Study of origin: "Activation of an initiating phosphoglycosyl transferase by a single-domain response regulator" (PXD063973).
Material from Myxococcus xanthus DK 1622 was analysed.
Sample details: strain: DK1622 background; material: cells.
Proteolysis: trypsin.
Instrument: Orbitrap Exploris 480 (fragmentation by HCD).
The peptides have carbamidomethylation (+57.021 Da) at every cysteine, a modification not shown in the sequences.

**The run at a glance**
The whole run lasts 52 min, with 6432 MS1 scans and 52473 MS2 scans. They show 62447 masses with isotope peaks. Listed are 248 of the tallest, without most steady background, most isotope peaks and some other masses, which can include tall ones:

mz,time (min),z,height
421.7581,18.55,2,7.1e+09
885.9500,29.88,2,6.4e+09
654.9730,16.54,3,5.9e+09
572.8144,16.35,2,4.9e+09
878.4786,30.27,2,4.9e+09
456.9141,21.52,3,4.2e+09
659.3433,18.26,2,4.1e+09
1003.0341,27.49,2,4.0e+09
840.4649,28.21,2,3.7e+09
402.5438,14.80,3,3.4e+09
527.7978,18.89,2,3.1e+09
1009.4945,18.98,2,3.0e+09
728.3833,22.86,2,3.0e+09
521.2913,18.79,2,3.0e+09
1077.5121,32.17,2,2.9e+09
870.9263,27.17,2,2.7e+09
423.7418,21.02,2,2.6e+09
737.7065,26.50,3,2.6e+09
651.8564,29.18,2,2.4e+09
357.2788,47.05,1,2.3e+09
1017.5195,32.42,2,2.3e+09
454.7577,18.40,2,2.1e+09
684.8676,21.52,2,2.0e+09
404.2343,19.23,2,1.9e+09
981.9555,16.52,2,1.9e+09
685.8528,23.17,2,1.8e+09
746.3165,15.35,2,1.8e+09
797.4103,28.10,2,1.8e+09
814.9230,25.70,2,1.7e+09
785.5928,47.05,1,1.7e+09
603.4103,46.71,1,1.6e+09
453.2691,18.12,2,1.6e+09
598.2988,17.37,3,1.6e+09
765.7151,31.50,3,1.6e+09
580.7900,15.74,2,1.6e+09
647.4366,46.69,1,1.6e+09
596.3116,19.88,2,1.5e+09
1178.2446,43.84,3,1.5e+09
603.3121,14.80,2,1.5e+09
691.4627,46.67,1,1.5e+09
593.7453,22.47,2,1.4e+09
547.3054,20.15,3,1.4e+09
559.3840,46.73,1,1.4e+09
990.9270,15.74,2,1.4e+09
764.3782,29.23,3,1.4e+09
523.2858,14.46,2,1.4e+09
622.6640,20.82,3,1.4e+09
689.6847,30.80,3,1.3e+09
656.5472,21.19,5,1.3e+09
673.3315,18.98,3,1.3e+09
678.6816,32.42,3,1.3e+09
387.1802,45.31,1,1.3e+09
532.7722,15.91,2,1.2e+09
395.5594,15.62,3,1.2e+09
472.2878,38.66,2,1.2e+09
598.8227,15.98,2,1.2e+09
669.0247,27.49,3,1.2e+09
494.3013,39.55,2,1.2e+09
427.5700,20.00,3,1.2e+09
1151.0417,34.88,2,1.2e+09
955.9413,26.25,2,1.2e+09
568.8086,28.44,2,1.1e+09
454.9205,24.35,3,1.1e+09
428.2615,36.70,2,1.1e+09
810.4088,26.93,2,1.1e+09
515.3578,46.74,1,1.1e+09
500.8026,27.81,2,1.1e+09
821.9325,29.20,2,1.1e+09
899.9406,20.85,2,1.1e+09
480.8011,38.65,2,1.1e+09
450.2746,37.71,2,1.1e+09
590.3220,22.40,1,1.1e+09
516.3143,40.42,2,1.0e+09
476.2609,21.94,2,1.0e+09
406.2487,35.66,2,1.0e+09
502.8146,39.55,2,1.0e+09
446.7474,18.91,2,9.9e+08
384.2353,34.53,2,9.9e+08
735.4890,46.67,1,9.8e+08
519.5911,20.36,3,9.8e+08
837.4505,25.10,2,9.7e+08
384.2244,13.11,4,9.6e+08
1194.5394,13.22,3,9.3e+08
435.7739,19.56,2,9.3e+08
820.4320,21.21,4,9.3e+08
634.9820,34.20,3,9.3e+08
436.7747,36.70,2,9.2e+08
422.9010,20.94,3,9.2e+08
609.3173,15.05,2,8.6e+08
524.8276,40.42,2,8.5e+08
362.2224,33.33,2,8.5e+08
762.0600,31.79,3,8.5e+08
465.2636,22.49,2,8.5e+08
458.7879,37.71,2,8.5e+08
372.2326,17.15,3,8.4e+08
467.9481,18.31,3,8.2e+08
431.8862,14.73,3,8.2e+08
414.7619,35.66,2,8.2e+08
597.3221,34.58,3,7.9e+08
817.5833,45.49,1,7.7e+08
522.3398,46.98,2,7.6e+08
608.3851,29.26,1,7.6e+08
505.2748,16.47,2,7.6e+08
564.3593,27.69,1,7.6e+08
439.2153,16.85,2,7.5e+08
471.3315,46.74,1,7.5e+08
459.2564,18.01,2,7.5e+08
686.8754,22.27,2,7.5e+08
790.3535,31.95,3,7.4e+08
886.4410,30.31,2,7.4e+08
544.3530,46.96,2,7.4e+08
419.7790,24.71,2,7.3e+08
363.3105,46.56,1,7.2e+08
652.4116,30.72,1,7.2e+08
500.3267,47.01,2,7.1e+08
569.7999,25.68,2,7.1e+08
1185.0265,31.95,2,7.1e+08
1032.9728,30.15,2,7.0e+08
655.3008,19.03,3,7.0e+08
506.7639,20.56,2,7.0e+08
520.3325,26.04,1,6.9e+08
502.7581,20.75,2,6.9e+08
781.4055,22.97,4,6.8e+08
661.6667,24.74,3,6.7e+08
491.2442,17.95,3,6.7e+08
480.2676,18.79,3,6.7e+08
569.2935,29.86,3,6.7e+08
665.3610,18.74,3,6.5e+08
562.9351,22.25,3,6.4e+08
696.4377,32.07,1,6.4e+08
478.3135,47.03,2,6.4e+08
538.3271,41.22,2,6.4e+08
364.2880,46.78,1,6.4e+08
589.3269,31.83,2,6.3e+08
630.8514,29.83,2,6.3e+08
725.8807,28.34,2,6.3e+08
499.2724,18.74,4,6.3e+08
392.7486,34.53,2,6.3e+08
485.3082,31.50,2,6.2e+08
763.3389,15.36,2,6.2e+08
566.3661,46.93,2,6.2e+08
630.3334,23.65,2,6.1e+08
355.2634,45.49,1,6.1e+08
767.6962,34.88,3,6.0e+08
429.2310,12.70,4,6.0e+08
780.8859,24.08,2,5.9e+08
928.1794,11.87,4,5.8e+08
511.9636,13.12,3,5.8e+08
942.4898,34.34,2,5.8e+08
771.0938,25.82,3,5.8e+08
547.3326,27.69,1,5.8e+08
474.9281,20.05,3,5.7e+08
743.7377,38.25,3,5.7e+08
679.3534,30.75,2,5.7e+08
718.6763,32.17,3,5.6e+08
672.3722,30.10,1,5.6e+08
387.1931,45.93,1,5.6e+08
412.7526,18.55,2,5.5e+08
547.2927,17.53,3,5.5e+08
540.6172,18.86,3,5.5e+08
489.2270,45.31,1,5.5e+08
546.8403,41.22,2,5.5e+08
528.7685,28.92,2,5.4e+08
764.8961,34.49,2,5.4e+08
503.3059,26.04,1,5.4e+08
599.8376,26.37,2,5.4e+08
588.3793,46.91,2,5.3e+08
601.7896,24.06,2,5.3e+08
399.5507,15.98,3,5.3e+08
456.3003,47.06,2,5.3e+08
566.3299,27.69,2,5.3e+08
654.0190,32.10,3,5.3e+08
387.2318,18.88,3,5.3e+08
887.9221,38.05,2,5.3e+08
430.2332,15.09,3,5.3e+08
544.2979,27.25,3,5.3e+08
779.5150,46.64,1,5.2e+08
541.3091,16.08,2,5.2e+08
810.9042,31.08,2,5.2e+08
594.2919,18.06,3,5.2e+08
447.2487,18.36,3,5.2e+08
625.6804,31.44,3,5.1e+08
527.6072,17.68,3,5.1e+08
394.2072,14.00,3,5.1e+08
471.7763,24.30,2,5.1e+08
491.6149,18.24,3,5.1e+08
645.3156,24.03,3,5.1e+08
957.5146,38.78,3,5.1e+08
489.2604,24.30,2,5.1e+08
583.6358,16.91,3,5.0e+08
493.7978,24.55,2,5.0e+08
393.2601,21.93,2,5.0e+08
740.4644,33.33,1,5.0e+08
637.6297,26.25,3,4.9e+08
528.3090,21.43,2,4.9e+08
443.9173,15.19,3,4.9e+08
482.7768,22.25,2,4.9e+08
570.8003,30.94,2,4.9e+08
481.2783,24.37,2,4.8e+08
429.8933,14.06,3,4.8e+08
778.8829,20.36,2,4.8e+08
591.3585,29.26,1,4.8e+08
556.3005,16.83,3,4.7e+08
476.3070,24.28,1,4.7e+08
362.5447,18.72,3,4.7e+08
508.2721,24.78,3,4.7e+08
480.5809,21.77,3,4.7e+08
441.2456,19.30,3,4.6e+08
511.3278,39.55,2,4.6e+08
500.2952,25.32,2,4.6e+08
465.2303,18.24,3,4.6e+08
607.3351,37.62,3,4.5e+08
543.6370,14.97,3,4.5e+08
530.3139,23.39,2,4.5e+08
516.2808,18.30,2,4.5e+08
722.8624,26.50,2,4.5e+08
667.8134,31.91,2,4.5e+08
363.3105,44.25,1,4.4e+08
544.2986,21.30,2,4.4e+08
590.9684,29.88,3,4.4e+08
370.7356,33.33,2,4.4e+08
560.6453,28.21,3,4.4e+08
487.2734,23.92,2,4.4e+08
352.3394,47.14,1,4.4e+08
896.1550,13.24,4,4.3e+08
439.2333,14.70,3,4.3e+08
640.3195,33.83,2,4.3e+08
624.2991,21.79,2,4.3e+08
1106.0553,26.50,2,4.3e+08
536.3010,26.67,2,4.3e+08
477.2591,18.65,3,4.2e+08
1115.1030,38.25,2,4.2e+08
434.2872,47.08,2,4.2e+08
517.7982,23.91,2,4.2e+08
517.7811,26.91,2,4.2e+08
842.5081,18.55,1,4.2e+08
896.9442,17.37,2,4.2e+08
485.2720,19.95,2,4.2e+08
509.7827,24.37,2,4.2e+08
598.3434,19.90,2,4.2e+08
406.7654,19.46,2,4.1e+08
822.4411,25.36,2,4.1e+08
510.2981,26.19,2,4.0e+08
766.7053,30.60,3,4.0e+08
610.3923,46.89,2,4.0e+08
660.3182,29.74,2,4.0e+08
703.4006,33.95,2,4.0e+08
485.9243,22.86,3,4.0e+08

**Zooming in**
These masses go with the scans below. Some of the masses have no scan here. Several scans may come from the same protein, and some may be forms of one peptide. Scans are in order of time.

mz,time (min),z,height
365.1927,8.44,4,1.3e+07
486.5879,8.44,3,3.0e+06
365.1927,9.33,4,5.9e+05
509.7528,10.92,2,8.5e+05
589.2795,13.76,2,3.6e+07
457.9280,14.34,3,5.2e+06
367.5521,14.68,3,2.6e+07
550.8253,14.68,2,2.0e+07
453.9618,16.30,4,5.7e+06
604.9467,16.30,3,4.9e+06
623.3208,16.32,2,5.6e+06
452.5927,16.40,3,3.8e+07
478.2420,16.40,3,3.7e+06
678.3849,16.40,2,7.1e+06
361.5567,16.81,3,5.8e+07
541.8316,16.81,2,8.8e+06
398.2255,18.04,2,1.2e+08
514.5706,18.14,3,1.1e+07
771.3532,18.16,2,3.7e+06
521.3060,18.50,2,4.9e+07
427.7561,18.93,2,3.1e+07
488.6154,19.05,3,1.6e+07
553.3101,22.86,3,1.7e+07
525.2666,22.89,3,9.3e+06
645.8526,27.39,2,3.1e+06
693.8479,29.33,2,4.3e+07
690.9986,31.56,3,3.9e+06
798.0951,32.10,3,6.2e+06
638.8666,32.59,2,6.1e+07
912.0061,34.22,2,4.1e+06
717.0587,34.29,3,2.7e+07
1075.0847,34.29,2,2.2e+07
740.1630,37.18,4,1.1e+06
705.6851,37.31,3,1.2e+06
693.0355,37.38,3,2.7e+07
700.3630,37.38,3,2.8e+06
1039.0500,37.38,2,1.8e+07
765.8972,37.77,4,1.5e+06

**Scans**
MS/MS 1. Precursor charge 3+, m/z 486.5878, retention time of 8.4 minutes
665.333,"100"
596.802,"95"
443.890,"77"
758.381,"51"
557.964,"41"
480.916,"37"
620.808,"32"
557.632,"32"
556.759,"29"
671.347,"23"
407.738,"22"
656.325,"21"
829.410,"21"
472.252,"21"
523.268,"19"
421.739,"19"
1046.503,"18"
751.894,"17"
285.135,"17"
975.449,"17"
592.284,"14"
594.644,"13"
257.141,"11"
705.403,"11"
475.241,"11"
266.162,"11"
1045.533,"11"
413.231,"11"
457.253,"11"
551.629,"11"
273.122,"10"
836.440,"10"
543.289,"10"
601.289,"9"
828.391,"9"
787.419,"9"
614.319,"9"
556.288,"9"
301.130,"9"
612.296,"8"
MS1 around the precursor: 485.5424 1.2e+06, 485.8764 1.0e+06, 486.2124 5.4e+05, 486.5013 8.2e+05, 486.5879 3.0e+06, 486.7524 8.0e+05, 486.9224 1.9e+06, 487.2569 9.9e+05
Suggested sequence: KHFGQDRELEAK [0.99]
From: Transcription termination/antitermination protein NusA (nusA, Q1DAM8)
Marked peaks:
y9 1045.53
y9²⁺ 523.27
y10²⁺ 596.80
y11²⁺ 665.33
y11³⁺ 443.89
b2 266.16
b3 413.23
b9²⁺ 556.29
b10²⁺ 620.81
b11²⁺ 656.33
b10-NH3²⁺ 612.30
p-NH3³⁺ 480.92

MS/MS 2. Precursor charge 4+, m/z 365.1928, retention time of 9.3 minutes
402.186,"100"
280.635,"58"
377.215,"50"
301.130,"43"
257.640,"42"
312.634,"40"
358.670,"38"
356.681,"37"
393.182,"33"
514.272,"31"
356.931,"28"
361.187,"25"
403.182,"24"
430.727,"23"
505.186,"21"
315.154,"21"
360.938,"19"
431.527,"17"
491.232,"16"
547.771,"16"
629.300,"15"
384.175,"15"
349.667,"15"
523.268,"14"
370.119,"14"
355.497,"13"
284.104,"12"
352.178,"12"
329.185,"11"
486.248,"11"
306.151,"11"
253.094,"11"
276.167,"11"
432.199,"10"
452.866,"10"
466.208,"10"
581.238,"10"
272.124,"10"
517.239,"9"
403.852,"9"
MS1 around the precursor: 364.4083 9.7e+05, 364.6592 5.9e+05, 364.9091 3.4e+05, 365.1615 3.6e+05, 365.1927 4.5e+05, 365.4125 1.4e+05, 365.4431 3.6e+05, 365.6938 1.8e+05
Suggested sequence: KHFGQDRELEAK [0.60] or another sequence or form [0.40]
From: Transcription termination/antitermination protein NusA (nusA, Q1DAM8), if the peptide is right
Marked peaks:
y7²⁺ 430.73
y9²⁺ 523.27
y3-H2O 329.19
y8-NH3²⁺ 486.25
y9-H2O²⁺ 514.27
b8-NH3²⁺ 491.23
b9-NH3²⁺ 547.77
p-NH3⁴⁺ 360.94
p-NH3⁴⁺ M+1 361.19

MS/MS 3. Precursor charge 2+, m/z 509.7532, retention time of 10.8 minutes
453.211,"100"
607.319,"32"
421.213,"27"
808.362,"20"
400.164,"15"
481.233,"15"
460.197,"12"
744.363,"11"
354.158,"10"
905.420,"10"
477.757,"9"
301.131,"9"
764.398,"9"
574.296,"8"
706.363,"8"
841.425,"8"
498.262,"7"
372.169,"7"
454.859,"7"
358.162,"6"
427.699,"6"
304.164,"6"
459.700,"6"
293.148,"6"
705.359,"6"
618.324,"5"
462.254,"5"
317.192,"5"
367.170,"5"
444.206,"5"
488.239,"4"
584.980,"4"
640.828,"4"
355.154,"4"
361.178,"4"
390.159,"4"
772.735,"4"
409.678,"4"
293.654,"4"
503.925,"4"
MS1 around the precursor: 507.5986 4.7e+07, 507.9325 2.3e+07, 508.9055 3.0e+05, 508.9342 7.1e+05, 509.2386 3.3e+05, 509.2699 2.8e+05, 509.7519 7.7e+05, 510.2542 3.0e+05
Suggested sequence: IPSM(ox)QEAAR [0.98]
From: Transcription termination/antitermination protein NusA (nusA, Q1DAM8)
Marked peaks:
y3 317.19
y5 574.30
y7 808.36
y8 905.42
y8²⁺ 453.21
y7-CH4SO 744.36
y8-CH4SO²⁺ 421.21
y8-H2O²⁺ 444.21
p-CH4SO²⁺ 477.76

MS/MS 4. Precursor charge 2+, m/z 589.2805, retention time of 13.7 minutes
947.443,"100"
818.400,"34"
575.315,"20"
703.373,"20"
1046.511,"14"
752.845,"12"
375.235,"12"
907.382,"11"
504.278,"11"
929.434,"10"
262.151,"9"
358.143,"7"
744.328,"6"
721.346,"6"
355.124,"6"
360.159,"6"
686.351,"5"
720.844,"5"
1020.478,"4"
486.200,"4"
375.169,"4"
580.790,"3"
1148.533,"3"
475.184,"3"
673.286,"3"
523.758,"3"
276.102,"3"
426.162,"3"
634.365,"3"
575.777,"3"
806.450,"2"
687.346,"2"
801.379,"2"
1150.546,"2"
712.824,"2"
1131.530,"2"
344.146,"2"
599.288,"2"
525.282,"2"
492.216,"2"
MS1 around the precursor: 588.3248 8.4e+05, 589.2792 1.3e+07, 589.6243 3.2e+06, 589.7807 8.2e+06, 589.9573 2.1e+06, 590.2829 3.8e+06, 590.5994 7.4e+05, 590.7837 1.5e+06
Suggested sequence: MVEDQAELSR [0.99]
From: Transcription termination/antitermination protein NusA (nusA, Q1DAM8)
Marked peaks:
y2 262.15
y3 375.24
y4 504.28
y5 575.32
y6 703.37
y7 818.40
y8 947.44
y9 1046.51
y9²⁺ 523.76
b3 360.16
b4 475.18
y6-NH3 686.35
y7-NH3 801.38
y8-H2O 929.43
VED internal 344.15

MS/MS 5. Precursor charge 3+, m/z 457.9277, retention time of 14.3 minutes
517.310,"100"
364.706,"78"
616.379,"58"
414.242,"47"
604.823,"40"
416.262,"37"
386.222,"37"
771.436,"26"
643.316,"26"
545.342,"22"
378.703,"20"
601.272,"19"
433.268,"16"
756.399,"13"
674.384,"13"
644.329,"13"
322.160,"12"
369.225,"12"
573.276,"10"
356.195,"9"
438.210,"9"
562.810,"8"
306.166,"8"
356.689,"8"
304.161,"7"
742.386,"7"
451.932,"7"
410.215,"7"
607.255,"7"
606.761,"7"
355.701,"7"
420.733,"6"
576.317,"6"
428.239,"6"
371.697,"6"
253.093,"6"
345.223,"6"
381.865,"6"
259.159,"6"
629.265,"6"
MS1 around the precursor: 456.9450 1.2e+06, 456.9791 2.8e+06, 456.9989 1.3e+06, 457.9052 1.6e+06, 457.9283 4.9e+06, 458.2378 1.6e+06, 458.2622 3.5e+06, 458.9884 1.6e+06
Suggested sequence: DRKNEIVTGIAR [0.90]
From: Transcription termination/antitermination protein NusA (nusA, Q1DAM8)
Marked peaks:
y4 416.26
y5 517.31
y5²⁺ 259.16
y6 616.38
b5 643.32
b5²⁺ 322.16
b6 756.40
b6²⁺ 378.70
b7²⁺ 428.24
Probably mixed in: YGKDHPESLLGR, 3+, precursor 457.90. Ions: y3 345.22, y5 545.34, b5 601.27, y6 674.38, y7 771.44

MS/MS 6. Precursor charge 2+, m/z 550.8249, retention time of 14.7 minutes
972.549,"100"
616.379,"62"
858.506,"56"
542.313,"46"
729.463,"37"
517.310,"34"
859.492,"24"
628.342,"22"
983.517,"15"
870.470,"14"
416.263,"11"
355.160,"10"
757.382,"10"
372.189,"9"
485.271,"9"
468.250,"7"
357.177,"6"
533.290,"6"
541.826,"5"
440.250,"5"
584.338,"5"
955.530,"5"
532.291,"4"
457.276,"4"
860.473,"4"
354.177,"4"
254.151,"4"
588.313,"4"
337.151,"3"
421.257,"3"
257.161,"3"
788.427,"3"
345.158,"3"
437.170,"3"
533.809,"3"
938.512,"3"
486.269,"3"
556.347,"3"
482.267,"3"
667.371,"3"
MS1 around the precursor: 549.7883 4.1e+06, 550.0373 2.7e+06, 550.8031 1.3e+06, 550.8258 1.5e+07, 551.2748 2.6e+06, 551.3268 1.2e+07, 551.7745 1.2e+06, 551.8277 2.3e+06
Relative to scan 5, this peptide measures about 271.13 Da lighter. The peaks in common include scan 5's y4, y5 and y6. Moved by the same mass: scan 5's b5 to 372.19 (b3 here), b6 to 485.27 (b4 here).
Suggested sequence: KNEIVTGIAR [0.99]
From: Transcription termination/antitermination protein NusA (nusA, Q1DAM8)
Marked peaks:
y4 416.26
y5 517.31
y6 616.38
y7 729.46
y8 858.51
y9 972.55
b3 372.19
b4 485.27
b5 584.34
y9-NH3 955.53
b3-H2O 354.18
b3-NH3 355.16
b4-NH3 468.25
a4 457.28
a5 556.35
p-H2O²⁺ 541.83
p-NH3²⁺ 542.31
NEI internal 357.18

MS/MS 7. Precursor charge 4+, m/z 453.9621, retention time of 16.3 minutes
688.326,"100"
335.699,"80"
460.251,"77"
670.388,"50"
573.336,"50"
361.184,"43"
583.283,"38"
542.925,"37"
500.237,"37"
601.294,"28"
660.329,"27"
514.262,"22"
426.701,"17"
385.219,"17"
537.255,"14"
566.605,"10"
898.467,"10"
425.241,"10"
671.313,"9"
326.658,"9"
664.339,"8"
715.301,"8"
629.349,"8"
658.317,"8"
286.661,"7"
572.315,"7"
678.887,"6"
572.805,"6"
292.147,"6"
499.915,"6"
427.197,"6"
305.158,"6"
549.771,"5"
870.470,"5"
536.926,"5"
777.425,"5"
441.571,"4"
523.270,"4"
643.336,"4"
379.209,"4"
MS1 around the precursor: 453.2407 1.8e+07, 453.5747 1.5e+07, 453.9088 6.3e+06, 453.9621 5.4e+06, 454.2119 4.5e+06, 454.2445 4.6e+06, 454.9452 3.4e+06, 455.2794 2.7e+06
Suggested sequence: DAERENVFNEYRDR [0.99]
From: Transcription termination/antitermination protein NusA (nusA, Q1DAM8)
Marked peaks:
y4²⁺ 305.16
y6²⁺ 426.70
y7²⁺ 500.24
y8²⁺ 549.77
y10²⁺ 671.31
y11³⁺ 499.92
y12³⁺ 542.93
y13³⁺ 566.61
b6 715.30
Probably mixed in: RIDESSPLVDAR, 3+, precursor 453.24. Ions: y3 361.18, b3 385.22, y4 460.25, b4 514.26, y5 573.34, b5 601.29, y6 670.39, b6 688.33, b8 898.47

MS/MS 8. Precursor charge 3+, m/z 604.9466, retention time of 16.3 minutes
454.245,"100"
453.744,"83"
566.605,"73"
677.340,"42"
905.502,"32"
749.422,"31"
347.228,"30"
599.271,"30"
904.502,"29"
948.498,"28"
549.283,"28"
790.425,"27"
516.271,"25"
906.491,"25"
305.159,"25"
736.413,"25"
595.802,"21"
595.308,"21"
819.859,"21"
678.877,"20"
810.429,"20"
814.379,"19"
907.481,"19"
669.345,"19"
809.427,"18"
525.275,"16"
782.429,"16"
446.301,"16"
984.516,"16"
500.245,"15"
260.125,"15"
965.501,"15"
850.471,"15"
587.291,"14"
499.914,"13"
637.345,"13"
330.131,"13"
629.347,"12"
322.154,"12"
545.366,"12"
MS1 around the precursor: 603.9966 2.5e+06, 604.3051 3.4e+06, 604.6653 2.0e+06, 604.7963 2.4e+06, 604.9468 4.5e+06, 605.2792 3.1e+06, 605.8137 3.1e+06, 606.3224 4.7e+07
Same neutral mass as scan 7, at another charge and at about the same time. Shared peaks include that scan's y4²⁺, y7²⁺, y11³⁺ and y13³⁺.
Suggested sequence: DAERENVFNEYRDR [0.60] or another sequence or form [0.40]
From: Transcription termination/antitermination protein NusA (nusA, Q1DAM8), if the peptide is right
Marked peaks:
y4²⁺ 305.16
y7²⁺ 500.25
y11³⁺ 499.91
y13³⁺ 566.61
b7 814.38
b13²⁺ 819.86
p-NH3³⁺ 599.27
Probably mixed in: SATGTLQQVM(ox)R, 2+, precursor 604.30. Ions: b3 260.13, y2 322.15, y4 549.28, y5 677.34, y6 790.43, y8 948.50

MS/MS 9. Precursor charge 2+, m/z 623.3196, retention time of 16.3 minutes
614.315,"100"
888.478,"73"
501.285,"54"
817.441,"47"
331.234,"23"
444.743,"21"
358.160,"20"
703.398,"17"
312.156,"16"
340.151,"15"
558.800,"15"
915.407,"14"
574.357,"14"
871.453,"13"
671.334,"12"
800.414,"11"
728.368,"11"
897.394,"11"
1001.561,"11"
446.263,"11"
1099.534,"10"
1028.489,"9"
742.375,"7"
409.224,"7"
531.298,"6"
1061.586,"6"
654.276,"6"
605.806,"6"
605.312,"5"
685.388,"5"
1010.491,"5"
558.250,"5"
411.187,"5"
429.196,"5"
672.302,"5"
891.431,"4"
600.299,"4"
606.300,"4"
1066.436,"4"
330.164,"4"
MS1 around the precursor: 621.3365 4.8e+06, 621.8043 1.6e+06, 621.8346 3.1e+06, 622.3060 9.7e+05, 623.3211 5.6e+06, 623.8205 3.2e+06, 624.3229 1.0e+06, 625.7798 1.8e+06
Suggested sequence: EDIANEKDLAK [0.99]
From: Transcription termination/antitermination protein NusA (nusA, Q1DAM8)
Marked peaks:
y3 331.23
y4 446.26
y5 574.36
y6 703.40
y7 817.44
y7²⁺ 409.22
y8 888.48
y8²⁺ 444.74
y9 1001.56
y9²⁺ 501.29
y10²⁺ 558.80
b3 358.16
b4 429.20
b8 915.41
b9 1028.49
b10 1099.53
y6-H2O 685.39
y7-NH3 800.41
y8-NH3 871.45
b3-H2O 340.15
b4-H2O 411.19
b6-H2O 654.28
b8-H2O 897.39
a3 330.16
p-H2O²⁺ 614.32

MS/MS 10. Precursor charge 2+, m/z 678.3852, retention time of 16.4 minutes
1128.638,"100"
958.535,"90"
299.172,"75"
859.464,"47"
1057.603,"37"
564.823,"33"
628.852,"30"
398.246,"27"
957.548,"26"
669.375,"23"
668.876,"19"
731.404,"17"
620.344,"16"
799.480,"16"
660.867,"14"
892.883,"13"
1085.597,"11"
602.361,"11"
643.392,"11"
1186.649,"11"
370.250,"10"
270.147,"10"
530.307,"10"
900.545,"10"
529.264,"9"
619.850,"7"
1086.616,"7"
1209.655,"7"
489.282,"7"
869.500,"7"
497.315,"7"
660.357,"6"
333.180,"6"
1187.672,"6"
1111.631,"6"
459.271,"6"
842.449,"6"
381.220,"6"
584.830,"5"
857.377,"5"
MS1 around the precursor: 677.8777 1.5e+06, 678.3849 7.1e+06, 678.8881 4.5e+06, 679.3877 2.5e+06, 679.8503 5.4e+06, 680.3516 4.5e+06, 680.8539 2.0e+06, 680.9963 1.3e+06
Suggested sequence: VQAVVQELRGEK [0.99]
From: Transcription termination/antitermination protein NusA (nusA, Q1DAM8)
Marked peaks:
y3 333.18
y4 489.28
y5 602.36
y6 731.40
y7 859.46
y8 958.54
y9 1057.60
y10 1128.64
y10²⁺ 564.82
y11²⁺ 628.85
b3 299.17
b4 398.25
b5 497.32
b11 1209.66
y7-NH3 842.45
y11-H2O²⁺ 619.85
y11-NH3²⁺ 620.34
b4-NH3 381.22
p-H2O²⁺ 669.38

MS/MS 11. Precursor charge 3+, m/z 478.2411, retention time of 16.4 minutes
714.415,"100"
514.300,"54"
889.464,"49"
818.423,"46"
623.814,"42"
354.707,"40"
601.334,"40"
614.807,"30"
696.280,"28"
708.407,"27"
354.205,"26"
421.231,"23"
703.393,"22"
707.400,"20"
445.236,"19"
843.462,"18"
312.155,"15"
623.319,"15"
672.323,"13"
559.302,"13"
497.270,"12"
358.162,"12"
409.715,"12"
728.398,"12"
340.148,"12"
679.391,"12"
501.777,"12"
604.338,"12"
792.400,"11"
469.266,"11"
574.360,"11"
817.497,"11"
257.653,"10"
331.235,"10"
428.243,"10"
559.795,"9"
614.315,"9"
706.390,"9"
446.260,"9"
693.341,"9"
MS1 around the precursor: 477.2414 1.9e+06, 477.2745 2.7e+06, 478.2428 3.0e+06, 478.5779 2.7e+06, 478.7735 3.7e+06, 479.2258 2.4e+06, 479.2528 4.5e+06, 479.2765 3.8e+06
Against scan 9, the neutral mass is about 187.08 Da heavier. Recurring here: scan 9's y3, y4, y5 and y6.
Suggested sequence: SVEDIAN(deam)EKDLAK [0.99]
From: Transcription termination/antitermination protein NusA (nusA, Q1DAM8)
Marked peaks:
y3 331.24
y4 446.26
y5 574.36
y6 703.39
y7 818.42
y7²⁺ 409.72
y8 889.46
y8²⁺ 445.24
y9²⁺ 501.78
y11²⁺ 623.81
y4-H2O 428.24
y11-H2O²⁺ 614.81
EDI-H2O internal 340.15
EDI internal 358.16

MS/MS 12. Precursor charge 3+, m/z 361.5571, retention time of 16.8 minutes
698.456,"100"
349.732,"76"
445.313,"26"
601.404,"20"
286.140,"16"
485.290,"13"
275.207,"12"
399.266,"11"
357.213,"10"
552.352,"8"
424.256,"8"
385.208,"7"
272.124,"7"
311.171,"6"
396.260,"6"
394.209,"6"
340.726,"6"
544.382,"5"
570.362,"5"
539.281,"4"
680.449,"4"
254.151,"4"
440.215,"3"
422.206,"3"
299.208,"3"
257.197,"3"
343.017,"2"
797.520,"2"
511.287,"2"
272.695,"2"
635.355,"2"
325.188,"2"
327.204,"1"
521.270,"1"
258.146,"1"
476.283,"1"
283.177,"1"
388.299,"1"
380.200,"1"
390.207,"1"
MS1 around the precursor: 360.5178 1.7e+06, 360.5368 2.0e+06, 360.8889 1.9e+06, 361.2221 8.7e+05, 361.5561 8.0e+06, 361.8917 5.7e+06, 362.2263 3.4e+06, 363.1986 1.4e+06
Suggested sequence: LGDVPGVGIKK [0.99]
From: Transcription termination/antitermination protein NusA (nusA, Q1DAM8)
Marked peaks:
y2 275.21
y4 445.31
y5 544.38
y5²⁺ 272.70
y6 601.40
y7 698.46
y7²⁺ 349.73
y8 797.52
y8²⁺ 399.27
y10²⁺ 485.29
b3 286.14
b4 385.21
b6 539.28
y2-H2O 257.20
y10-H2O²⁺ 476.28
b6-H2O 521.27
a3 258.15
a4 357.21
a6 511.29
VPG internal 254.15
GDV internal 272.12
GIK internal 299.21
PGVG internal 311.17
GVGI internal 327.20
PGVGI internal 424.26
PGVGIK internal 552.35

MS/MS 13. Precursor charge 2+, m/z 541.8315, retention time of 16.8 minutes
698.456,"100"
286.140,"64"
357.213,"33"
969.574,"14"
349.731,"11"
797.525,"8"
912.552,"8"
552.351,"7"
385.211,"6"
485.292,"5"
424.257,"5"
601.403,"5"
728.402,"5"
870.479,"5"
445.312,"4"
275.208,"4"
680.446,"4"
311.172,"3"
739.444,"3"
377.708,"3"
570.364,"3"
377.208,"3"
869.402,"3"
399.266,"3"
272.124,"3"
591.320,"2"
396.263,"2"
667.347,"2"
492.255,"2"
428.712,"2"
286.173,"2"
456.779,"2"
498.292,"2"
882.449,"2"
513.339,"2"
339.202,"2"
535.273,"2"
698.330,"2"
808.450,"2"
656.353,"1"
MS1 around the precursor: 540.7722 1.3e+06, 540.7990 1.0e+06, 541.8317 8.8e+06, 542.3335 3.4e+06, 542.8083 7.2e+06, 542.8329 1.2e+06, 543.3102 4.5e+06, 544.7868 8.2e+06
The same neutral mass as scan 12, in a different charge state and at about the same time. The peaks in common include scan 12's y2, y4, y6, y7, y7²⁺, y8, y8²⁺ and y10²⁺.
Suggested sequence: LGDVPGVGIKK [0.99]
From: Transcription termination/antitermination protein NusA (nusA, Q1DAM8)
Marked peaks:
y2 275.21
y4 445.31
y6 601.40
y7 698.46
y7²⁺ 349.73
y8 797.53
y8²⁺ 399.27
y9 912.55
y9²⁺ 456.78
y10 969.57
y10²⁺ 485.29
b3 286.14
b4 385.21
b9 808.45
a4 357.21
GDV internal 272.12
PGVG internal 311.17
PGVGI internal 424.26
PGVGIK internal 552.35

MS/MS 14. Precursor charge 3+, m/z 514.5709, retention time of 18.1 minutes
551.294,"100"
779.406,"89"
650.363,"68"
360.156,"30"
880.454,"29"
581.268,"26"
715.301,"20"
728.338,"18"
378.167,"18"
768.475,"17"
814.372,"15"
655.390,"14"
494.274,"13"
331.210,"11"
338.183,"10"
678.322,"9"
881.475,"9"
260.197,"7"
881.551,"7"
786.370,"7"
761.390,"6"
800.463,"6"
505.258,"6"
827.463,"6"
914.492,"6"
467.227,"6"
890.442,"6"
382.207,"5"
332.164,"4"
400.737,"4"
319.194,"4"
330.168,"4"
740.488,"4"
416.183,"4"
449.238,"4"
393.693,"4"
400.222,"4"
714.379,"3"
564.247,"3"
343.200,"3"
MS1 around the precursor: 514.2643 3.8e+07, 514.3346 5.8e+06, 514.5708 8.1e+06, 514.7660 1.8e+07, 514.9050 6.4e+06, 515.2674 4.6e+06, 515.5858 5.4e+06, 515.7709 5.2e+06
Suggested sequence: DAERENVFNEYR [0.99]
From: Transcription termination/antitermination protein NusA (nusA, Q1DAM8)
Marked peaks:
y2 338.18
y3 467.23
y4 581.27
y5 728.34
y10²⁺ 678.32
b6 715.30
b7 814.37
y4-NH3 564.25
Probably mixed in: FTEVGYVGR, 2+, precursor 514.26. Ions: y3 331.21, b3 378.17, y4 494.27, y5 551.29, y6 650.36, y7 779.41, y8 880.45

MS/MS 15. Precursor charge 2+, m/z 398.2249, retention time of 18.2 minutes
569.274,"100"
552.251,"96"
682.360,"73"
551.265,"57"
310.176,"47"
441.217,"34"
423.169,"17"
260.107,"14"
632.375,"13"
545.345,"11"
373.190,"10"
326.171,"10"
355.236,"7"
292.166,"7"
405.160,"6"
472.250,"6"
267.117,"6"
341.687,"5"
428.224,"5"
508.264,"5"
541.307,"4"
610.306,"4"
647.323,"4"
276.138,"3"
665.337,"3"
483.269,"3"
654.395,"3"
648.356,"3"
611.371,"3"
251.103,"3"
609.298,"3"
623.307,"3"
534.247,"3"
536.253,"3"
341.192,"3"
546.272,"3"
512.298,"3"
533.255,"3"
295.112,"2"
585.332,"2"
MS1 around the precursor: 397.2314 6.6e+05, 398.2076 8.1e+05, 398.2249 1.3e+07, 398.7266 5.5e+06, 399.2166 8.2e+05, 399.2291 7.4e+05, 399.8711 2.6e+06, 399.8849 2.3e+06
Suggested sequence: not identified

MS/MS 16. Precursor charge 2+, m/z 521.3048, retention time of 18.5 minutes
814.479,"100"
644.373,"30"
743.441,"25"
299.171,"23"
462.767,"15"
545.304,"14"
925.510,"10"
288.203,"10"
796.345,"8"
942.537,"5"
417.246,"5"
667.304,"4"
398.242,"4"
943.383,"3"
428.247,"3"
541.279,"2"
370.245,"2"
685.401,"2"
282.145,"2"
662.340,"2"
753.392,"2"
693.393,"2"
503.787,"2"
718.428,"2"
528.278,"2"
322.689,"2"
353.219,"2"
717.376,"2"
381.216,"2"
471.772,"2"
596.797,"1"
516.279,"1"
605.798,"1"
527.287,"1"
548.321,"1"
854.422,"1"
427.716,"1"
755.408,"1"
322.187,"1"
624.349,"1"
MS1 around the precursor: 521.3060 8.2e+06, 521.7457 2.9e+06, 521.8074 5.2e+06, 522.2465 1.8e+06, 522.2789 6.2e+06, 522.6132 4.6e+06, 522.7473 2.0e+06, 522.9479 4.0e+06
Against scan 10, this peptide measures about 314.16 Da lighter. The peaks in common include scan 10's b3 and b4. Shifted by that mass: scan 10's y5 to 288.20 (y2 here), y6 to 417.25 (y3 here), y7 to 545.30 (y4 here), y8 to 644.37 (y5 here), y9 to 743.44 (y6 here).
Suggested sequence: VQAVVQELR [0.99]
From: Transcription termination/antitermination protein NusA (nusA, Q1DAM8)
Marked peaks:
y2 288.20
y3 417.25
y4 545.30
y5 644.37
y5²⁺ 322.69
y6 743.44
y7 814.48
y8 942.54
y8²⁺ 471.77
b3 299.17
b4 398.24
y4-NH3 528.28
y8-NH3 925.51
y8-H2O²⁺ 462.77
b3-NH3 282.15
b4-NH3 381.22
a4 370.25

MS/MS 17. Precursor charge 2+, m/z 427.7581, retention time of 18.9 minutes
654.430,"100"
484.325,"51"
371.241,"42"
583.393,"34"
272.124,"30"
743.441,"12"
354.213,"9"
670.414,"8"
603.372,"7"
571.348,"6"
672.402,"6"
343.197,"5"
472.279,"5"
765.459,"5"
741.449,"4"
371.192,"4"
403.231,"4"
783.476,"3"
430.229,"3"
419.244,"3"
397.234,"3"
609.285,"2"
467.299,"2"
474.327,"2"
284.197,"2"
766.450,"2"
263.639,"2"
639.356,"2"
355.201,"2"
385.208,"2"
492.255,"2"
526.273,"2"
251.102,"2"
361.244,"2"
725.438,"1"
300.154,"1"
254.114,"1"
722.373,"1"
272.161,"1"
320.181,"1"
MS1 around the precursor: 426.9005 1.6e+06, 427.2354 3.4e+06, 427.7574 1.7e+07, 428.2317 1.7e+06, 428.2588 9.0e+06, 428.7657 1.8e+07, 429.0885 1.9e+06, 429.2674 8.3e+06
Suggested sequence: AEAVLPVR [0.99]
From: Transcription termination/antitermination protein NusA (nusA, Q1DAM8)
Marked peaks:
y3 371.24
y4 484.33
y5 583.39
y6 654.43
y7 783.48
b3 272.12
b4 371.19
y3-NH3 354.21
y4-NH3 467.30
y7-H2O 765.46
y7-NH3 766.45
b3-H2O 254.11
a4 343.20
p-NH3²⁺ 419.24
AVL internal 284.20
EAV internal 300.15

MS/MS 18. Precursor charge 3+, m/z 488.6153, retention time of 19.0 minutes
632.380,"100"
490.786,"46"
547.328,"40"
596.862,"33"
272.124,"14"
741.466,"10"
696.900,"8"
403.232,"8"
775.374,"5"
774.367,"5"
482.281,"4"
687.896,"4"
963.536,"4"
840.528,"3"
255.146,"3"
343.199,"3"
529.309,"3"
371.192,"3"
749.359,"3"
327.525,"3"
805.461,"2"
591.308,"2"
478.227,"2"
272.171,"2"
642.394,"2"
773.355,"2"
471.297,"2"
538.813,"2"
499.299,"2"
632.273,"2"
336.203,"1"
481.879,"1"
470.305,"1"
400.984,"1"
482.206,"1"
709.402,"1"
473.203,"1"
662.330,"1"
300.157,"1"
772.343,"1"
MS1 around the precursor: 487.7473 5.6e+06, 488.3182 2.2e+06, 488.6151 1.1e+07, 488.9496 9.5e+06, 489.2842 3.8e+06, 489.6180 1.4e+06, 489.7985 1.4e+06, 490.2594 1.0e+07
Suggested sequence: AEAVLPVREQVPR [0.99]
From: Transcription termination/antitermination protein NusA (nusA, Q1DAM8)
Marked peaks:
y2 272.17
y4 499.30
y8²⁺ 490.79
y9²⁺ 547.33
y10²⁺ 596.86
y11²⁺ 632.38
y12²⁺ 696.90
b3 272.12
b4 371.19
y2-NH3 255.15
y8-NH3 963.54
y9-NH3²⁺ 538.81
y12-H2O²⁺ 687.90
a4 343.20
EAV internal 300.16
PVREQV internal 709.40

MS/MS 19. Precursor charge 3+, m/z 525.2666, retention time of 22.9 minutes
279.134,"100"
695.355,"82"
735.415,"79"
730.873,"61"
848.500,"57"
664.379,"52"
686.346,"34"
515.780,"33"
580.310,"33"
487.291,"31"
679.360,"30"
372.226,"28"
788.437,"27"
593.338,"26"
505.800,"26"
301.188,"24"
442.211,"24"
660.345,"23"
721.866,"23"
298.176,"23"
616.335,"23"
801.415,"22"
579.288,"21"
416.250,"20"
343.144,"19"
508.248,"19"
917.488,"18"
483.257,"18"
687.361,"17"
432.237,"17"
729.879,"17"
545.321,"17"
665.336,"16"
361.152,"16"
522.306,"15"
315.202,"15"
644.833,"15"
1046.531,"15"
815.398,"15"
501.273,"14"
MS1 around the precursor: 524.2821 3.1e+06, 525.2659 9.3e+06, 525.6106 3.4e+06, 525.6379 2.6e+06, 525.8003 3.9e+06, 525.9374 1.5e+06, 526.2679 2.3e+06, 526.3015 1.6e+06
Suggested sequence: GAMTVALEGGAEATKAP [0.99]
From: Transcription termination/antitermination protein NusA (nusA, Q1DAM8)
Marked peaks:
y3 315.20
y4 416.25
y5 487.29
y6 616.34
y7 687.36
y9 801.42
b4 361.15
b16²⁺ 729.88
y3-NH3 298.18
b4-H2O 343.14
b5-H2O 442.21
Probably mixed in: TTLAAAYALR, 2+, precursor 525.80. Ions: y4 522.31, y5 593.34, y6 664.38, y7 735.42, y8 848.50

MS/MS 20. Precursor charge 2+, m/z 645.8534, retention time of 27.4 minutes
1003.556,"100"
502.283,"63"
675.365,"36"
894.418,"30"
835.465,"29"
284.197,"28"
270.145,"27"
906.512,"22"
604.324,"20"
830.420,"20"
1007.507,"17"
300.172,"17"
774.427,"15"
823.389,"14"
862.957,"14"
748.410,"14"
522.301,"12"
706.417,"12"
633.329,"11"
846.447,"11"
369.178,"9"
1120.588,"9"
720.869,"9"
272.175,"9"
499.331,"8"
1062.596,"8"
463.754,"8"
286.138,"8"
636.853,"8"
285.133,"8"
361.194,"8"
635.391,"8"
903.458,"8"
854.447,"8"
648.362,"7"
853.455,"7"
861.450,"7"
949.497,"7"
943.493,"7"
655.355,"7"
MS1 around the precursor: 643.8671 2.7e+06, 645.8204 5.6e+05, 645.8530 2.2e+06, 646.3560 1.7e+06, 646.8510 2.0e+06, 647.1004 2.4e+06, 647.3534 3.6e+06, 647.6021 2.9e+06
Suggested sequence: AVLIATLEDAM(ox)K [0.90]
From: Transcription termination/antitermination protein NusA (nusA, Q1DAM8)
Marked peaks:
y7 823.39
y8 894.42
y9 1007.51
y10 1120.59
b3 284.20
y8-CH4SO 830.42
p-H2O²⁺ 636.85
Probably mixed in: STVPAEALALYR, 2+, precursor 645.86. Ions: y4 522.30, y5 635.39, y7 835.47, y9 1003.56

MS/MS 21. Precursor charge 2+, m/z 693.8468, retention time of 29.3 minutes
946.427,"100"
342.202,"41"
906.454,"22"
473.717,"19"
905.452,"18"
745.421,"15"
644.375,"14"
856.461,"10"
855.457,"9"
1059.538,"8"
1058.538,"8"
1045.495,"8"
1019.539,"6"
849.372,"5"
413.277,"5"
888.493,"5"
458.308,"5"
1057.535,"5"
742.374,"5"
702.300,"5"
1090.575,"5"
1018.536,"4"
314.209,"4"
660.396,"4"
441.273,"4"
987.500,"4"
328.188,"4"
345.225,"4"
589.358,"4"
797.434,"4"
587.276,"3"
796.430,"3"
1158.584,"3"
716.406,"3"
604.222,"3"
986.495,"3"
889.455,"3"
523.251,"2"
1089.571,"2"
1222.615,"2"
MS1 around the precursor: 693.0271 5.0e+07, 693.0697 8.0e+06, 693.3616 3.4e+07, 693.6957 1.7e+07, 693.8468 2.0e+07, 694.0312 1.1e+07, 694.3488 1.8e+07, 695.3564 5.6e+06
Suggested sequence: IDIVPFDEDPAR [0.99]
From: Transcription termination/antitermination protein NusA (nusA, Q1DAM8)
Marked peaks:
y5 587.28
y6 702.30
y7 849.37
y8 946.43
y8²⁺ 473.72
y9 1045.50
y9²⁺ 523.25
y10 1158.58
b3 342.20
b4 441.27
a3 314.21
a4 413.28
DIV internal 328.19
PFDED internal 604.22
Probably mixed in: GKVVDGDAIMAICTGELVAR, 3+, precursor 692.36. Ions: y3 345.23, y4 458.31, y6 644.38, b8 742.37, y7 745.42, b9 855.46, y8 905.45, b10 986.50, y9 1018.54, b11 1057.54, y10 1089.57

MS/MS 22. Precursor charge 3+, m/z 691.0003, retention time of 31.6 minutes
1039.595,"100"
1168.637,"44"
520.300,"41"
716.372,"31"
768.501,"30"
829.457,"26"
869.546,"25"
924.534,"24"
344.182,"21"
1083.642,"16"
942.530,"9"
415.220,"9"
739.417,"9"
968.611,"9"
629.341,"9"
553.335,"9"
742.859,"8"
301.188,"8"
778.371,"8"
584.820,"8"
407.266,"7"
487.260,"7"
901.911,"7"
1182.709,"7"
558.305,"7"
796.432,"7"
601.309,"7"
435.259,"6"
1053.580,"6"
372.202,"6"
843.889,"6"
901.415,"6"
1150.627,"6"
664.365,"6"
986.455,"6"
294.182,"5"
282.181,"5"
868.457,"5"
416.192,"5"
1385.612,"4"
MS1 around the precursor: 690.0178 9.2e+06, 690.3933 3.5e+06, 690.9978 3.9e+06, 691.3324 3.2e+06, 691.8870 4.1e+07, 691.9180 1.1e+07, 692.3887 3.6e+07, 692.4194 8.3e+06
Suggested sequence: VGLDMAVDDVDFKDFTQR [0.90]
From: Putative zinc-finger domain-containing protein (MXAN_6758, Q1CXJ8)
Marked peaks:
y11 1385.61
y12²⁺ 742.86
y13²⁺ 778.37
y14²⁺ 843.89
y15²⁺ 901.42
y17²⁺ 986.46
y15²⁺ M+1 901.91
Probably mixed in: LSVDVTPAIQVLK, 2+, precursor 691.92. Ions: b4 415.22, y8 869.55, y9 968.61, y10 1083.64, y11 1182.71

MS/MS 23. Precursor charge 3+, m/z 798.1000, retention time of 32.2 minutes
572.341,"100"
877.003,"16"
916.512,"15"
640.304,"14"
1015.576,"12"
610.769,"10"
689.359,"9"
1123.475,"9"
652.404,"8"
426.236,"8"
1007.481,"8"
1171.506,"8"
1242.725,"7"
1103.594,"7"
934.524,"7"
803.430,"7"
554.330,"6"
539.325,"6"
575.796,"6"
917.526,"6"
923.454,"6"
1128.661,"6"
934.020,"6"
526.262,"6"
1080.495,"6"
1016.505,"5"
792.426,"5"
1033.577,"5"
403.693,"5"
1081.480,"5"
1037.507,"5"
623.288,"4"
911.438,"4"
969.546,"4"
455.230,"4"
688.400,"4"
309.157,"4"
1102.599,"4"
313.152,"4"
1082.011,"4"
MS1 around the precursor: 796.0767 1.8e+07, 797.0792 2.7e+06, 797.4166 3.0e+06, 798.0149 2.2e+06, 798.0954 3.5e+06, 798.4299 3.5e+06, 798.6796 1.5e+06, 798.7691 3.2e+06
Suggested sequence: PTQQANPSVNLNLVLDQVAKDK [0.99]
From: Transcription termination/antitermination protein NusA (nusA, Q1DAM8)
Marked peaks:
y6 688.40
y7 803.43
y8 916.51
y9 1015.58
y10 1128.66
y11 1242.73
y16²⁺ 877.00
y17²⁺ 934.02
y18²⁺ 969.55
y19²⁺ 1033.58
b4 455.23
b5 526.26
b6 640.30
b9 923.45
b10 1037.51
b3-H2O 309.16
b6-NH3 623.29
p-NH3³⁺ 792.43
y17²⁺ M+1 934.52

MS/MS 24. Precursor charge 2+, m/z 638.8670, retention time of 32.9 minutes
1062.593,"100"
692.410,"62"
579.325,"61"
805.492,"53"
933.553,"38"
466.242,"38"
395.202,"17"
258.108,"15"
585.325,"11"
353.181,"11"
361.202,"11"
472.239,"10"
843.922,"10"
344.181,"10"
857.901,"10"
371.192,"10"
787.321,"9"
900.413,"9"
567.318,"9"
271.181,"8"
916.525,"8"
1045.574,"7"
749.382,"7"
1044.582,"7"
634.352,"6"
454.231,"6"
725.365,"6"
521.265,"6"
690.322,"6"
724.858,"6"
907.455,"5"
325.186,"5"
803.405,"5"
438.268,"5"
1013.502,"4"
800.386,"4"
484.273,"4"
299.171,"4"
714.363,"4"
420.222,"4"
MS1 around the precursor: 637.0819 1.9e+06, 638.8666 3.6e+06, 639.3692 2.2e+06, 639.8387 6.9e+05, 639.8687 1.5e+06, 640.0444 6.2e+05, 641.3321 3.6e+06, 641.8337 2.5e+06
Suggested sequence: TIEQLILAGYR [0.99]
From: Transcription termination/antitermination protein NusA (nusA, Q1DAM8)
Marked peaks:
y3 395.20
y4 466.24
y5 579.33
y6 692.41
y7 805.49
y8 933.55
y9 1062.59
b3 344.18
b4 472.24
b5 585.33
y8-NH3 916.53
y9-H2O 1044.58
y9-NH3 1045.57
b4-H2O 454.23
b5-H2O 567.32
EQ internal 258.11
IEQ-H2O internal 353.18
IEQ internal 371.19
IEQL internal 484.27

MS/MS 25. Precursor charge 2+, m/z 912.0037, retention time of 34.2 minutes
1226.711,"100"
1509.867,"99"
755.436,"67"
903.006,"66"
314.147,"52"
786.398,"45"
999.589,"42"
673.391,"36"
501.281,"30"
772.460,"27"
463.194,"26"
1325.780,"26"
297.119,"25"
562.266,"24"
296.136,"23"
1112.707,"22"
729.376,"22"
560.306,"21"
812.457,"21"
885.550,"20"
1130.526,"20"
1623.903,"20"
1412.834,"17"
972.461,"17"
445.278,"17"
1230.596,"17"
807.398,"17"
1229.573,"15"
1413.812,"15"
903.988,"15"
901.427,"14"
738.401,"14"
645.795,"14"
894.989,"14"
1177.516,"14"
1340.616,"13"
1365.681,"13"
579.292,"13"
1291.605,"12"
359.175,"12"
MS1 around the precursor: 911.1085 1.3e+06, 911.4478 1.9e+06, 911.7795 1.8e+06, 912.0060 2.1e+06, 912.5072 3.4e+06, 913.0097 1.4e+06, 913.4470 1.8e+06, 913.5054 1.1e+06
Suggested sequence: QANPSVNLNLVLDQVAK [0.99]
From: Transcription termination/antitermination protein NusA (nusA, Q1DAM8)
Marked peaks:
y4 445.28
y5 560.31
y6 673.39
y7 772.46
y8 885.55
y9 999.59
y11 1226.71
y12 1325.78
y14 1509.87
y14²⁺ 755.44
y15 1623.90
y15²⁺ 812.46
b3 314.15
b3-H2O 296.14
b3-NH3 297.12
b6-H2O 579.29
b8-NH3 807.40
p-H2O²⁺ 903.01

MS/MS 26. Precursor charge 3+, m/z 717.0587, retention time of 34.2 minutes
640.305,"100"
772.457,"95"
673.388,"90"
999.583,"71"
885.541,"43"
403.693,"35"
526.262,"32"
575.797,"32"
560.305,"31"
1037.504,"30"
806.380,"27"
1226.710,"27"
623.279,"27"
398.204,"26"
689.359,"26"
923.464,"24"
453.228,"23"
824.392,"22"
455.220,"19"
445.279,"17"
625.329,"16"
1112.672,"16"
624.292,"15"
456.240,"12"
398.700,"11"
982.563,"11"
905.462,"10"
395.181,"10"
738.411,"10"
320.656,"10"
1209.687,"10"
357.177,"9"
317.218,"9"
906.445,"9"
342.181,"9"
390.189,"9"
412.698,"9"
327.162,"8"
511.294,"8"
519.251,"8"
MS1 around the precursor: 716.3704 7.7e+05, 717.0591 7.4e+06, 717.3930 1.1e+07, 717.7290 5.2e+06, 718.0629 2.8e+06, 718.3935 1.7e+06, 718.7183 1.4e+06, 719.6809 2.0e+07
Compared with scan 23, the neutral mass is about 243.12 Da lighter. Recurring here: scan 23's b4, b5, b6, b9 and b10. Shifted by that mass: scan 23's y6 to 445.28 (y4 here), y7 to 560.31 (y5 here), y8 to 673.39 (y6 here), y9 to 772.46 (y7 here), y10 to 885.54 (y8 here).
Suggested sequence: PTQQANPSVNLNLVLDQVAK [0.99]
From: Transcription termination/antitermination protein NusA (nusA, Q1DAM8)
Marked peaks:
y3 317.22
y4 445.28
y5 560.31
y6 673.39
y7 772.46
y8 885.54
y9 999.58
y10 1112.67
y11 1226.71
b4 455.22
b5 526.26
b6 640.31
b8 824.39
b9 923.46
b10 1037.50
y9-NH3 982.56
y11-NH3 1209.69
b6-NH3 623.28
b8-H2O 806.38
LDQ internal 357.18
NPSV internal 398.20
PSVNLN internal 625.33

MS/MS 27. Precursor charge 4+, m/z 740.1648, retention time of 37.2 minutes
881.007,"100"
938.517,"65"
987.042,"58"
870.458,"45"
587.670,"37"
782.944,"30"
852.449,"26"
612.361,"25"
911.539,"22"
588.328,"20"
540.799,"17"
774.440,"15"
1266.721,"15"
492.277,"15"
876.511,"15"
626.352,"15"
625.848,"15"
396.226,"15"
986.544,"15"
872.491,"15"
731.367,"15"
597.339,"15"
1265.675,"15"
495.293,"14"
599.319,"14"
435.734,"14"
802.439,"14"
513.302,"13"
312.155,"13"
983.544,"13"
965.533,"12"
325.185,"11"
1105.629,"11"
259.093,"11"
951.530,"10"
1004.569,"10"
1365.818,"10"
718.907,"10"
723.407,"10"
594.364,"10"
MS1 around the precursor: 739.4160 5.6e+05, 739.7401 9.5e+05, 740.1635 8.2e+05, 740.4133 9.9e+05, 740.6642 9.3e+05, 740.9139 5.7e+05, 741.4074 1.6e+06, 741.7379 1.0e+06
Suggested sequence: QAITVVEEIVDPVQAVNQISLVEAHKK [0.90]
From: Transcription termination/antitermination protein NusA (nusA, Q1DAM8)
Marked peaks:
y8 911.54
y11 1266.72
y13²⁺ 718.91
y14²⁺ 782.94
y16²⁺ 881.01
y16³⁺ 587.67
y17²⁺ 938.52
b5 513.30
b8 870.46
b9 983.54
y14-NH3²⁺ 774.44
y16-NH3²⁺ 872.49
b4-H2O 396.23
b5-H2O 495.29
b6-H2O 594.36
b7-H2O 723.41
b8-H2O 852.45
b9-H2O 965.53
p³⁺ 986.54
EE internal 259.09
VDP internal 312.16
PVQ internal 325.19

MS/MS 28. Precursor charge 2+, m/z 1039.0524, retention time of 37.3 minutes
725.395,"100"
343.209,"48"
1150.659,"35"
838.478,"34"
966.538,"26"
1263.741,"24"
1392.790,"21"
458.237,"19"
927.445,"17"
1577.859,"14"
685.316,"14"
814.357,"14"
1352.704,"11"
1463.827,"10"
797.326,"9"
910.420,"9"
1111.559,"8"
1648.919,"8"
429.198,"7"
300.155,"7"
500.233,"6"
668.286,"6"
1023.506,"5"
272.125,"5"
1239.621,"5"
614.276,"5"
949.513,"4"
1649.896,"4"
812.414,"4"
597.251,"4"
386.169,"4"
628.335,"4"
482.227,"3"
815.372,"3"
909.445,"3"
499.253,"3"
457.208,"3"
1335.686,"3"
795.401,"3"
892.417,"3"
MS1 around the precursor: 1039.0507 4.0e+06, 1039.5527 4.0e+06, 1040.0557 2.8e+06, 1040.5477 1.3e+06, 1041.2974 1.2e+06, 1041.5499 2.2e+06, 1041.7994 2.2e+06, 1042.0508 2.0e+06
Suggested sequence: DIAEANAELLAQLPGIDPAR [0.99]
From: Transcription termination/antitermination protein NusA (nusA, Q1DAM8)
Marked peaks:
y3 343.21
y4 458.24
y6 628.34
y7 725.40
y8 838.48
y9 966.54
y11 1150.66
y12 1263.74
y13 1392.79
y14 1463.83
y15 1577.86
b3 300.16
b4 429.20
b5 500.23
b6 614.28
b7 685.32
b8 814.36
b9 927.45
b11 1111.56
b12 1239.62
b13 1352.70
y9-NH3 949.51
b5-H2O 482.23
b6-NH3 597.25
b7-NH3 668.29
b8-NH3 797.33
b9-NH3 910.42
b10-NH3 1023.51
b13-NH3 1335.69
AEA internal 272.13
AEAN internal 386.17

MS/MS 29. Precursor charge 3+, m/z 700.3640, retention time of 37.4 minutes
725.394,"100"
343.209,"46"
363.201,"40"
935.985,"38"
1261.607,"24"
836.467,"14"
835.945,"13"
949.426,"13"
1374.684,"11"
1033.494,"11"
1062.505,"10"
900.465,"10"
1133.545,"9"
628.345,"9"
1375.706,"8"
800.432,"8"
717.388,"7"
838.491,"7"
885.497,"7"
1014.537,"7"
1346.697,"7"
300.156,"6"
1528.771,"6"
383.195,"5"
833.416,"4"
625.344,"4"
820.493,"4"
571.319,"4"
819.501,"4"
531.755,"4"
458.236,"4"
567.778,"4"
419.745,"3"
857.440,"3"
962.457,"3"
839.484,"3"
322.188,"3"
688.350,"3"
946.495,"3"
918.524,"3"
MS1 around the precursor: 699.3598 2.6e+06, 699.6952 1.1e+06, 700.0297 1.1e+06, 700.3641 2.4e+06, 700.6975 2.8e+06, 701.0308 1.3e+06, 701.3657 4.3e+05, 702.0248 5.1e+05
Against scan 28, the neutral mass is about 21.98 Da heavier. Recurring here: scan 28's b3, y3, y4, y6 and y7. Moved by the same mass: that scan's b9 to 949.43, b11 to 1133.55, b12 to 1261.61, b13 to 1374.68.
Suggested sequence: DIAEANAELLAQLPGIDPAR with a sodium ion in place of a proton (+21.982 Da); the site is not settled [0.90]
From: Transcription termination/antitermination protein NusA (nusA, Q1DAM8)
Marked peaks:
y3 343.21
y4 458.24
y5 571.32
y6 628.35
y7 725.39
y7²⁺ 363.20
y8²⁺ 419.75
y15²⁺ 800.43
y16²⁺ 835.95
y17²⁺ 900.47
y18²⁺ 935.99
b3 300.16
b9 949.43
b10 1062.51
b11 1133.55
b12 1261.61
b13 1374.68
b15 1528.77
a13 1346.70
PGID internal 383.20

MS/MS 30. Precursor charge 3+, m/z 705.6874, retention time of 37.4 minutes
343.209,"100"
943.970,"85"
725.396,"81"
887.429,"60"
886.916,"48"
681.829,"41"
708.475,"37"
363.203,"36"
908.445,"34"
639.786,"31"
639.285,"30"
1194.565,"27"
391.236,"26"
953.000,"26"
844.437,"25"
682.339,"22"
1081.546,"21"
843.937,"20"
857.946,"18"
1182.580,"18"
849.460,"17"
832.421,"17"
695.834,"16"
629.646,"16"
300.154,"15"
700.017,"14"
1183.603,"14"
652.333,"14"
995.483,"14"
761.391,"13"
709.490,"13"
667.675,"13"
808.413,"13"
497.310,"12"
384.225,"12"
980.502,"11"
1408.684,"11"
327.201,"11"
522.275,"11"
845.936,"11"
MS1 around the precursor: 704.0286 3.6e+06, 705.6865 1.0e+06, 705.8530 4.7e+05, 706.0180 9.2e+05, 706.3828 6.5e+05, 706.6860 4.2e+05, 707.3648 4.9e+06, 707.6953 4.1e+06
Suggested sequence: DIAEANAELLAQLPGIDPAR with a potassium ion in place of a proton (+37.956 Da); the site is not settled [0.40] or another sequence or form [0.60]
From: Transcription termination/antitermination protein NusA (nusA, Q1DAM8), if the peptide is right
Marked peaks:
y3 343.21
y7 725.40
y7²⁺ 363.20
y15²⁺ 808.41
y16²⁺ 843.94
y17²⁺ 908.45
y18²⁺ 943.97
y18³⁺ 629.65
b3 300.15
p-NH3³⁺ 700.02
y16²⁺ M+1 844.44

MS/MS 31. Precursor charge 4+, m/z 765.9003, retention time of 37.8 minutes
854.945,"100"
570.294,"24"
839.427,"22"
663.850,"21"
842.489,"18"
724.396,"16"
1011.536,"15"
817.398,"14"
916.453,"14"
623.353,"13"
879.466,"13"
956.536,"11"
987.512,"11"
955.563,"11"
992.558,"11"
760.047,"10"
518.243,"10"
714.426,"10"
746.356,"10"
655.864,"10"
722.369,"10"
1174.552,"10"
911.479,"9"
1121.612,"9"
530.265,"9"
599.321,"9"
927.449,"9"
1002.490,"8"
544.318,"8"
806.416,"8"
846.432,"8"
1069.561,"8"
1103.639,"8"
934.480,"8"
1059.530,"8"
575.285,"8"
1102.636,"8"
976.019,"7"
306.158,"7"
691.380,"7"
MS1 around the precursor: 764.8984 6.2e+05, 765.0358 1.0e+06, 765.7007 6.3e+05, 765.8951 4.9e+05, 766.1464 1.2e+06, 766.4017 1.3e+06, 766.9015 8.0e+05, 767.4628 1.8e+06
Suggested sequence: DIAEANAELLAQLPGIDPARIPSMQEAAR [0.60] or another sequence or form [0.40]
From: Transcription termination/antitermination protein NusA (nusA, Q1DAM8), if the peptide is right
Marked peaks:
y9 1002.49
y12²⁺ 663.85
y15²⁺ 806.42
y16²⁺ 854.95
y16³⁺ 570.29
y17²⁺ 911.48
b9 927.45
y16-NH3²⁺ 846.43
Probably mixed in: AILAHPEFIEGDYDTSFLTR, 3+, precursor 765.71. Ions: y5 623.35, y6 724.40, y7 839.43, b8 879.47, b9 992.56

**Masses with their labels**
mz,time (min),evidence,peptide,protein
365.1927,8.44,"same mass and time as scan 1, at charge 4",KHFGQDRELEAK,nusA
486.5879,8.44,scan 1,KHFGQDRELEAK,nusA
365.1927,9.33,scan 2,KHFGQDRELEAK (uncertain),"nusA, if the peptide is right"
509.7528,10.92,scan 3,IPSM(ox)QEAAR,nusA
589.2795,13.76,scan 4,MVEDQAELSR,nusA
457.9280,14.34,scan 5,DRKNEIVTGIAR,nusA
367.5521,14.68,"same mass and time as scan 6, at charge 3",KNEIVTGIAR,nusA
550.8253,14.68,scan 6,KNEIVTGIAR,nusA
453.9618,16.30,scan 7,DAERENVFNEYRDR,nusA
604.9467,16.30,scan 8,DAERENVFNEYRDR (uncertain),"nusA, if the peptide is right"
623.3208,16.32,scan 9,EDIANEKDLAK,nusA
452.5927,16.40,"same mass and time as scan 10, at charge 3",VQAVVQELRGEK,nusA
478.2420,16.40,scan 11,SVEDIAN(deam)EKDLAK,nusA
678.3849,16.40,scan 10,VQAVVQELRGEK,nusA
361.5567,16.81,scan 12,LGDVPGVGIKK,nusA
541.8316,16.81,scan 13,LGDVPGVGIKK,nusA
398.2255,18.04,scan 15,no label,-
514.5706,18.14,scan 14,DAERENVFNEYR,nusA
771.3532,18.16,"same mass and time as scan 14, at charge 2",DAERENVFNEYR,nusA
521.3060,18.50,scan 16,VQAVVQELR,nusA
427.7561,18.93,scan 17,AEAVLPVR,nusA
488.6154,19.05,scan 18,AEAVLPVREQVPR,nusA
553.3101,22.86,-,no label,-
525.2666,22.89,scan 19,GAMTVALEGGAEATKAP,nusA
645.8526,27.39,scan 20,AVLIATLEDAM(ox)K,nusA
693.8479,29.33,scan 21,IDIVPFDEDPAR,nusA
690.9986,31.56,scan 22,VGLDMAVDDVDFKDFTQR,Putative zinc-finger domain-containing protein (Q1CXJ8)
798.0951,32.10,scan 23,PTQQANPSVNLNLVLDQVAKDK,nusA
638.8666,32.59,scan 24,TIEQLILAGYR,nusA
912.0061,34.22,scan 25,QANPSVNLNLVLDQVAK,nusA
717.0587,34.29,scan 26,PTQQANPSVNLNLVLDQVAK,nusA
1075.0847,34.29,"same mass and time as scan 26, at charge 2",PTQQANPSVNLNLVLDQVAK,nusA
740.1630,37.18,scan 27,QAITVVEEIVDPVQAVNQISLVEAHKK,nusA
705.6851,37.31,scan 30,"DIAEANAELLAQLPGIDPAR, carrying a potassium ion in place of a proton (+37.956 Da) at an undetermined site (only a guess)","nusA, if the peptide is right"
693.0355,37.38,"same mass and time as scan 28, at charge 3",DIAEANAELLAQLPGIDPAR,nusA
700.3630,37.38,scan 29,"DIAEANAELLAQLPGIDPAR, carrying a sodium ion in place of a proton (+21.982 Da) at an undetermined site",nusA
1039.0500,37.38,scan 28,DIAEANAELLAQLPGIDPAR,nusA
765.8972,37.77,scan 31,DIAEANAELLAQLPGIDPARIPSMQEAAR (uncertain),"nusA, if the peptide is right"

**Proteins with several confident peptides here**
- Scans 1, 3, 4, 5, 6, 7, 9, 10, 11, 12, 13, 14, 16, 17, 18, 19, 20, 21, 23, 24, 25, 26, 27, 28 and 29: 23 peptides of Transcription termination/antitermination protein NusA (nusA, Q1DAM8). These scans cover residues 2-23, 28-39, 44-55, 67-93, 155-178, 192-204, 293-316, 413-441, 444-453, 489-523 and 550-566 of its 566 residues. Scans 2, 8, 30 and 31 may belong here too.